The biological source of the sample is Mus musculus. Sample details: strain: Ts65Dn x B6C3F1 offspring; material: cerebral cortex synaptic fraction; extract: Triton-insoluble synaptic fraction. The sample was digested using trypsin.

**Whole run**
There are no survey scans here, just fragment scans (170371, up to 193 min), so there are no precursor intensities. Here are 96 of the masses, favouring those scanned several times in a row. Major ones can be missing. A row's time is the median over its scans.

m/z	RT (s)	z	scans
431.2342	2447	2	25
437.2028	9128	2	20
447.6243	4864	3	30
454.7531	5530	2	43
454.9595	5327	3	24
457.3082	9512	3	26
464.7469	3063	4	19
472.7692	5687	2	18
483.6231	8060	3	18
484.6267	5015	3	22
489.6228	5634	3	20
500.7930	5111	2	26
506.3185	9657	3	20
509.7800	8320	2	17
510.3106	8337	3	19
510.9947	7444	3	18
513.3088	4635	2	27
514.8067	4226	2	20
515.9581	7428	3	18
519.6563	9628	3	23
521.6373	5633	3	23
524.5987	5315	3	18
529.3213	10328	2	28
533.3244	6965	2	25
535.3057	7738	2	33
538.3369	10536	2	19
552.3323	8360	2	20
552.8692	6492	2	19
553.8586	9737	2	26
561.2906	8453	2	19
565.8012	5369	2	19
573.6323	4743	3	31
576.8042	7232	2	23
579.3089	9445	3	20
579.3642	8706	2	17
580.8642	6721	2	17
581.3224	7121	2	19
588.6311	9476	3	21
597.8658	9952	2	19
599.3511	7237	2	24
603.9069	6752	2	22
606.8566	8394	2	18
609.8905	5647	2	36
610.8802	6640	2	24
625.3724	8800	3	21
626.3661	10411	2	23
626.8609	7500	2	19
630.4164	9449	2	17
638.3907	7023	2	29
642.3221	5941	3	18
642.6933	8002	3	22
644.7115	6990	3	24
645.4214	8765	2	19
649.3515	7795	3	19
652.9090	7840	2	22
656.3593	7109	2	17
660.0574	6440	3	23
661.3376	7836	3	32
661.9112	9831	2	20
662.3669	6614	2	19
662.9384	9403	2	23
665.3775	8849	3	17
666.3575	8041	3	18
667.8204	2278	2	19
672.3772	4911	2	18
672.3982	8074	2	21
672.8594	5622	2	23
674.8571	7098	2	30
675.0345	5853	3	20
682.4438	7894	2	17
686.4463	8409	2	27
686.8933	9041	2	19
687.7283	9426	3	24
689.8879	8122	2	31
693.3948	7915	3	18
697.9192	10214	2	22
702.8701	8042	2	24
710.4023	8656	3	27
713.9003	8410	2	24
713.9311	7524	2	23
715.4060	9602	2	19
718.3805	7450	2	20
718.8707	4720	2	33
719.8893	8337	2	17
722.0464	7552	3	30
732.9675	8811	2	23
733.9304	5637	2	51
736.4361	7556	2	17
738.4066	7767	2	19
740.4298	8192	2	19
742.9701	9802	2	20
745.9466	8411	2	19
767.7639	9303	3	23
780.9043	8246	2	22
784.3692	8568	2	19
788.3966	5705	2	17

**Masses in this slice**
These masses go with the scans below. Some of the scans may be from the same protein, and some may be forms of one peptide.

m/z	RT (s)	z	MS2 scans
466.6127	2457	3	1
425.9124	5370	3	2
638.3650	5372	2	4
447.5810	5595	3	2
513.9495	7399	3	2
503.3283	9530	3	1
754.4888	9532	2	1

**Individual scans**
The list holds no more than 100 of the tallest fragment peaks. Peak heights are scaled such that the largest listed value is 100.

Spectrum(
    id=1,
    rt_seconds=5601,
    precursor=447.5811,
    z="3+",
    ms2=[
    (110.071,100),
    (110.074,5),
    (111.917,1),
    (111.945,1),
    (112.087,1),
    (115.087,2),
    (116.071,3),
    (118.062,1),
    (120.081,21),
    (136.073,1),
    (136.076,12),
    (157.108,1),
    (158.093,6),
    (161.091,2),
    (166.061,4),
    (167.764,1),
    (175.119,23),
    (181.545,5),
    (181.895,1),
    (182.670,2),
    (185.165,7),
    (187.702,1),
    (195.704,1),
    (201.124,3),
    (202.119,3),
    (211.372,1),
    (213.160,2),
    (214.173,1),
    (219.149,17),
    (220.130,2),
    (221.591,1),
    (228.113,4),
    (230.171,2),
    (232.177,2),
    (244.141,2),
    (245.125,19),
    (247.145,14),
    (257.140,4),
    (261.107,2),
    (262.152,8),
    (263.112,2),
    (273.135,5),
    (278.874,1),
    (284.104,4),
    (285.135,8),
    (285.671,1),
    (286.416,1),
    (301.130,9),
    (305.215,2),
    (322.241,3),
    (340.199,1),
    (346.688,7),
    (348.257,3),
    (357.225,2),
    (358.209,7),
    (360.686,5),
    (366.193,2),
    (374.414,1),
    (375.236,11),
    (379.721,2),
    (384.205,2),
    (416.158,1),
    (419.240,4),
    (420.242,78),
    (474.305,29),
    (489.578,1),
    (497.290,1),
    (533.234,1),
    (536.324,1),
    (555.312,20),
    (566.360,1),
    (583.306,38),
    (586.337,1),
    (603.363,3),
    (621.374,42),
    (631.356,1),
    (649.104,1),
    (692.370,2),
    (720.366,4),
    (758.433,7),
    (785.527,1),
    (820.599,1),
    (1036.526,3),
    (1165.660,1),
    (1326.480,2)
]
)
Plausible peptides: {"[+304.2071]-DYHFVISR": "99%"}
Labelled peaks:
| m/z | ion |
|---|---|
| 175.119 | y1 |
| 262.152 | y2 |
| 375.236 | y3 |
| 474.305 | y4 |
| 621.374 | y5 |
| 758.433 | y6 |
| 379.721 | y6^2 |
| 420.242 | b1 |
| 583.306 | b2 |
| 720.366 | b3 |
| 360.686 | b3^2 |
| 157.108 | y1-18 |
| 158.093 | y1-17 |
| 244.141 | y2-18 |
| 245.125 | y2-17 |
| 357.225 | y3-18 |
| 358.209 | y3-17 |
| 603.363 | y5-18 |
| 555.312 | a2 |
| 692.370 | a3 |
| 185.165 | int(VI-28) |
| 201.124 | int(IS) |
| 213.160 | int(VI) |
| 219.149 | int(FV-28) |
| 247.145 | int(FV) |
| 257.140 | int(HF-28) |
| 273.135 | int(YH-28) |
| 285.135 | int(HF) |
| 301.130 | int(YH) |
| 384.205 | int(HFV) |
| 497.290 | int(HFVI) |
| 110.071 | H immonium |
| 112.087 | R-17 immonium |
| 120.081 | F immonium |
| 136.076 | Y immonium |
| 305.215 | whole tag |

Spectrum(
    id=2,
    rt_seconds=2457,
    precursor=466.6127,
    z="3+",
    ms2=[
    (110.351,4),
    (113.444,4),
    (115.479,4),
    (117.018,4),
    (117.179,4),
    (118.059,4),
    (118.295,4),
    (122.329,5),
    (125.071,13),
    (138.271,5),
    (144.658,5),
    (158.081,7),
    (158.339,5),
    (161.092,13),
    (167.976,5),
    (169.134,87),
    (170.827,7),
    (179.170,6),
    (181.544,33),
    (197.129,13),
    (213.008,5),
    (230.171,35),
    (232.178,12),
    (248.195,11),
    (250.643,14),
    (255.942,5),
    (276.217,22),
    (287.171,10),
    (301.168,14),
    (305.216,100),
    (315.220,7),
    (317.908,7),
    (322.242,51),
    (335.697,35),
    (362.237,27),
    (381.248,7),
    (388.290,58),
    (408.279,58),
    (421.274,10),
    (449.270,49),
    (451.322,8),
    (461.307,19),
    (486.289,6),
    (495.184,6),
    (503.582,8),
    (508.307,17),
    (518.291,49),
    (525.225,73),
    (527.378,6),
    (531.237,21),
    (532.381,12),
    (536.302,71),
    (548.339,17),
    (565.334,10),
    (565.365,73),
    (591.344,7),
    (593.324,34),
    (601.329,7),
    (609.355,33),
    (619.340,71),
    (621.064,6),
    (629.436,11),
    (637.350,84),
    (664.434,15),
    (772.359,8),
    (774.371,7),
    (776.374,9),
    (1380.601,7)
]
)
Plausible peptides: {"[+304.2071]-GSSTPVK[+304.2071]N": "99%"}
Labelled peaks:
| m/z | ion |
|---|---|
| 565.365 | y2 |
| 664.434 | y3 |
| 381.248 | y4^2 |
| 362.237 | b1 |
| 449.270 | b2 |
| 536.302 | b3 |
| 637.350 | b4 |
| 548.339 | y2-17 |
| 518.291 | b3-18 |
| 619.340 | b4-18 |
| 421.274 | a2 |
| 508.307 | a3 |
| 609.355 | a4 |
| 629.436 | int(PVK[+304.2071]) |
| 305.216 | whole tag |

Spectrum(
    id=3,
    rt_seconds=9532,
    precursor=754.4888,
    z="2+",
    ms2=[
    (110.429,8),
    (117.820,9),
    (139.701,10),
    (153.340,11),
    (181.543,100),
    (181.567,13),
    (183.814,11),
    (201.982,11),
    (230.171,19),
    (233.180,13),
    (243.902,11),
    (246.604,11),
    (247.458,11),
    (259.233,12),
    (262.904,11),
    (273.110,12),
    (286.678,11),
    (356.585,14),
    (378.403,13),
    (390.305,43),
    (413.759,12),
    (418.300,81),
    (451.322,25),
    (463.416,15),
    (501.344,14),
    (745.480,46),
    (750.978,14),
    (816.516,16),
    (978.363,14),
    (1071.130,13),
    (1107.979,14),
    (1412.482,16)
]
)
Plausible peptides: {"[+304.2071]-ILVDALQK[+304.2071]": "95%"}
Labelled peaks:
| m/z | ion |
|---|---|
| 451.322 | y1 |
| 418.300 | b1 |
| 745.480 | b4 |
| 816.516 | b5 |
| 390.305 | a1 |

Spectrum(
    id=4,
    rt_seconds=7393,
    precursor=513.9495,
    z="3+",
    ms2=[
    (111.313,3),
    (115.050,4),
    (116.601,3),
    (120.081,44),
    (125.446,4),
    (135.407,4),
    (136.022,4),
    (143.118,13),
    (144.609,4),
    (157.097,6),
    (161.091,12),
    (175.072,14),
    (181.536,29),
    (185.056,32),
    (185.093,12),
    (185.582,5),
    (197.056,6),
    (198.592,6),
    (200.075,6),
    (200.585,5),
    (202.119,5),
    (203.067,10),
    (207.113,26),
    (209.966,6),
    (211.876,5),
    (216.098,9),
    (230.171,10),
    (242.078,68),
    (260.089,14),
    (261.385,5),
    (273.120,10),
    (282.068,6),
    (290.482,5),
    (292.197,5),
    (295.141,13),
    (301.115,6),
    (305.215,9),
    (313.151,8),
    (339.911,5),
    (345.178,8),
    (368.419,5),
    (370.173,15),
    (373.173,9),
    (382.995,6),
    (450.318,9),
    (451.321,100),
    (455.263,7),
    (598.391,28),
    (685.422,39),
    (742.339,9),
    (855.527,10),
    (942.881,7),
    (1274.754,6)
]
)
Plausible peptides: {"DSGLPSQGLSFK[+304.2071]": "99%"}
Labelled peaks:
| m/z | ion |
|---|---|
| 451.321 | y1 |
| 598.391 | y2 |
| 685.422 | y3 |
| 855.527 | y5 |
| 203.067 | b2 |
| 260.089 | b3 |
| 373.173 | b4 |
| 742.339 | b8 |
| 185.056 | b2-18 |
| 242.078 | b3-18 |
| 175.072 | a2 |
| 345.178 | a4 |
| 157.097 | int(PS-28) |
| 185.093 | int(PS) |
| 216.098 | int(SQ) |
| 273.120 | int(SQG) |
| 295.141 | int(PSQ-18) |
| 313.151 | int(PSQ) |
| 370.173 | int(PSQG) |
| 120.081 | F immonium |
| 305.215 | whole tag |

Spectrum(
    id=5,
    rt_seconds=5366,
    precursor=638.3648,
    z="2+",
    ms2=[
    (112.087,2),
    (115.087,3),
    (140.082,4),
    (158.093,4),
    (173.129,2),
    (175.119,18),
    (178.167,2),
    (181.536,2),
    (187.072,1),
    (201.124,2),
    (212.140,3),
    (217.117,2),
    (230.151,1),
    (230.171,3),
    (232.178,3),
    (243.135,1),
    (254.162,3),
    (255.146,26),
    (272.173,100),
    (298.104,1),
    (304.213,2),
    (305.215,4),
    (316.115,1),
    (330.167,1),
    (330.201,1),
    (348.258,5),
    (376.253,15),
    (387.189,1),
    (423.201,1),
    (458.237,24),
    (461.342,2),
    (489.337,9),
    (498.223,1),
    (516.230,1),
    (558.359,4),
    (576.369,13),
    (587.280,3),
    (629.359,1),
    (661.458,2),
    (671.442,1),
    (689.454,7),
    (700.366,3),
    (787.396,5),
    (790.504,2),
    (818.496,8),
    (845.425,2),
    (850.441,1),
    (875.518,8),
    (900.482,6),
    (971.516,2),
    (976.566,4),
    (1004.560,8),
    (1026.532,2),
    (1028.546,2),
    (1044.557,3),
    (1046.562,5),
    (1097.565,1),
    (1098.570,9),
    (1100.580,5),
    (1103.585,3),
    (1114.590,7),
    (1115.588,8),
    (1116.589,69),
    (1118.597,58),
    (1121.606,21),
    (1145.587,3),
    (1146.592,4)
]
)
Plausible peptides: {"[+304.2071]-AISLEGEPR": "99%"}
Labelled peaks:
| m/z | ion |
|---|---|
| 175.119 | y1 |
| 272.173 | y2 |
| 458.237 | y4 |
| 587.280 | y5 |
| 700.366 | y6 |
| 787.396 | y7 |
| 900.482 | y8 |
| 376.253 | b1 |
| 489.337 | b2 |
| 576.369 | b3 |
| 689.454 | b4 |
| 818.496 | b5 |
| 875.518 | b6 |
| 1004.560 | b7 |
| 158.093 | y1-17 |
| 254.162 | y2-18 |
| 255.146 | y2-17 |
| 558.359 | b3-18 |
| 671.442 | b4-18 |
| 348.258 | a1 |
| 461.342 | a2 |
| 661.458 | a4 |
| 790.504 | a5 |
| 976.566 | a7 |
| 629.359 | prec-18^2 |
| 173.129 | int(IS-28) |
| 187.072 | int(EG) |
| 201.124 | int(IS) |
| 243.135 | int(LE) |
| 298.104 | int(EGE-18) |
| 316.115 | int(EGE) |
| 330.167 | int(SLE) |
| 387.189 | int(SLEG) |
| 112.087 | R-17 immonium |
| 305.215 | whole tag |

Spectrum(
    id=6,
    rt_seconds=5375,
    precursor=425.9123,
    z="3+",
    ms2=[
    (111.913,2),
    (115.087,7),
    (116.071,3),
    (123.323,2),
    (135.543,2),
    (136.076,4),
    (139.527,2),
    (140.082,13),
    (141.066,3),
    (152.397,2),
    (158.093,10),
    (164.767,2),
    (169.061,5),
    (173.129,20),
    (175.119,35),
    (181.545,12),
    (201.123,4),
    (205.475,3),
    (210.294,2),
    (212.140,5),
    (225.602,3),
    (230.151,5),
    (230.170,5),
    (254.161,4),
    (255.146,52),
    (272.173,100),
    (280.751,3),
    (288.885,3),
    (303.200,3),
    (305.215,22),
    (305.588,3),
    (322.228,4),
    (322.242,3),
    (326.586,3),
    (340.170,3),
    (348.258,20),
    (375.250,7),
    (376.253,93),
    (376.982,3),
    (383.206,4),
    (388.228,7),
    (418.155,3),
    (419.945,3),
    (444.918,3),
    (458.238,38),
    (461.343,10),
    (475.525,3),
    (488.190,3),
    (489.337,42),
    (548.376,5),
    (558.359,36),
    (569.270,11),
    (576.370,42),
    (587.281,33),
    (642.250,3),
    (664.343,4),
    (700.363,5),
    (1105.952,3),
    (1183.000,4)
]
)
Same neutral mass as scan 5, in a different charge state and at about the same time. Shared peaks include scan 5's b1, b2, b3, y1, y2, y4, y5 and y6.
Plausible peptides: {"[+304.2071]-AISLEGEPR": "99%"}
Labelled peaks:
| m/z | ion |
|---|---|
| 175.119 | y1 |
| 272.173 | y2 |
| 458.238 | y4 |
| 587.281 | y5 |
| 700.363 | y6 |
| 376.253 | b1 |
| 489.337 | b2 |
| 576.370 | b3 |
| 158.093 | y1-17 |
| 254.161 | y2-18 |
| 255.146 | y2-17 |
| 383.206 | y3-18 |
| 569.270 | y5-18 |
| 558.359 | b3-18 |
| 348.258 | a1 |
| 461.343 | a2 |
| 548.376 | a3 |
| 173.129 | int(IS-28) |
| 201.123 | int(IS) |
| 305.215 | whole tag |

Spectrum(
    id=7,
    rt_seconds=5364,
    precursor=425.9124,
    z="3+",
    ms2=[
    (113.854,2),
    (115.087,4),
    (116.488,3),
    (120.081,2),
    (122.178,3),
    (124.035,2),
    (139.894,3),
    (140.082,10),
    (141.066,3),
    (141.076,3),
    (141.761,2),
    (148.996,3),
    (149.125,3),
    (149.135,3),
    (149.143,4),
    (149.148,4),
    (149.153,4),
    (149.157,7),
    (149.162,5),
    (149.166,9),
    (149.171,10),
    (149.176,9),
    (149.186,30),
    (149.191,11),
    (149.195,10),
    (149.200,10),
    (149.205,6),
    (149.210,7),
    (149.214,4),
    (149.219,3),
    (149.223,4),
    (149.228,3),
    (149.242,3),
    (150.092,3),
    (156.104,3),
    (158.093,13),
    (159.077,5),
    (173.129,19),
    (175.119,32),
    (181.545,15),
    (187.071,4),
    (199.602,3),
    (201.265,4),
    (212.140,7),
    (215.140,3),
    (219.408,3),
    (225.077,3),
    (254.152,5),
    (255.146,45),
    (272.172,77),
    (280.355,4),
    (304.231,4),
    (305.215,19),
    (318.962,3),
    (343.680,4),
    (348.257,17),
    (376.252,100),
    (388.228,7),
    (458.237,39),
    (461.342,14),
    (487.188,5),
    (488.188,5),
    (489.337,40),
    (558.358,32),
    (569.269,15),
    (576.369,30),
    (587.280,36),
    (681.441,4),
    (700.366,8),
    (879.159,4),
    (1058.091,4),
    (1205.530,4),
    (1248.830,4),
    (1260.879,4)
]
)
Same precursor as scan 6 and at about the same time. The peaks in common include scan 6's b1, b2, b3, y1, y2, y4, y5 and y6.
Plausible peptides: {"[+304.2071]-AISLEGEPR": "99%"}
Labelled peaks:
| m/z | ion |
|---|---|
| 175.119 | y1 |
| 272.172 | y2 |
| 458.237 | y4 |
| 587.280 | y5 |
| 700.366 | y6 |
| 376.252 | b1 |
| 489.337 | b2 |
| 576.369 | b3 |
| 158.093 | y1-17 |
| 255.146 | y2-17 |
| 569.269 | y5-18 |
| 558.358 | b3-18 |
| 348.257 | a1 |
| 461.342 | a2 |
| 159.077 | int(EG-28) |
| 187.071 | int(EG) |
| 305.215 | whole tag |

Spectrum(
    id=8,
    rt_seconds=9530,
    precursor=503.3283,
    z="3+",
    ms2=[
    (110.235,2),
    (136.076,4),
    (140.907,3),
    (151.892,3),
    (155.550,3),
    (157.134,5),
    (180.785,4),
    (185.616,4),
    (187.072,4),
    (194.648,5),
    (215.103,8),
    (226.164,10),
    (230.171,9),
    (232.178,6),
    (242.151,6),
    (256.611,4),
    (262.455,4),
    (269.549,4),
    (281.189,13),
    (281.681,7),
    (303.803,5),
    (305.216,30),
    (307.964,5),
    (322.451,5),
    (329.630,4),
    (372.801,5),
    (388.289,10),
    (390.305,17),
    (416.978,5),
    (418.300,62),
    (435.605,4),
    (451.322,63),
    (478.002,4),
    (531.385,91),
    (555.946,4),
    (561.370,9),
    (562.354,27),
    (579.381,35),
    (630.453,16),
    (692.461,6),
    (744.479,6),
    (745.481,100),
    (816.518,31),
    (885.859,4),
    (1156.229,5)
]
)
The same neutral mass as scan 3, at another charge and at about the same time. The peaks in common include that scan's b1, b4, b5 and y1.
Plausible peptides: {"[+304.2071]-ILVDALQK[+304.2071]": "99%"}
Labelled peaks:
| m/z | ion |
|---|---|
| 451.322 | y1 |
| 226.164 | y1^2 |
| 579.381 | y2 |
| 692.461 | y3 |
| 418.300 | b1 |
| 531.385 | b2 |
| 630.453 | b3 |
| 745.481 | b4 |
| 816.518 | b5 |
| 561.370 | y2-18 |
| 562.354 | y2-17 |
| 281.681 | y2-17^2 |
| 390.305 | a1 |
| 187.072 | int(DA) |
| 215.103 | int(VD) |
| 242.151 | int(LQ) |
| 305.216 | whole tag |

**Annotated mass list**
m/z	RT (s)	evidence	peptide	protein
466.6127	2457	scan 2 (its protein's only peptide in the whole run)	[+304.2071]-GSSTPVK[+304.2071]N	Dctn6 (rests on one peptide)
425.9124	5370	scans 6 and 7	[+304.2071]-AISLEGEPR	Dlg2
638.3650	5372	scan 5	[+304.2071]-AISLEGEPR	Dlg2
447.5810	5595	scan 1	[+304.2071]-DYHFVISR	Dlg2
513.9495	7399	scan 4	DSGLPSQGLSFK[+304.2071]	Dlg2
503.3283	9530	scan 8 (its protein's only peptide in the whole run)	[+304.2071]-ILVDALQK[+304.2071]	Atp6ap2 (rests on one peptide)
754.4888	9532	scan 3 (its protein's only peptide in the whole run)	[+304.2071]-ILVDALQK[+304.2071]	Atp6ap2 (rests on one peptide)

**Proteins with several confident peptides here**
- Scans 1, 4, 5, 6 and 7: 3 peptides of Disks large homolog 2 (Dlg2, Q91XM9). These scans cover residues 412-420, 552-563 and 707-714 of its 852 residues.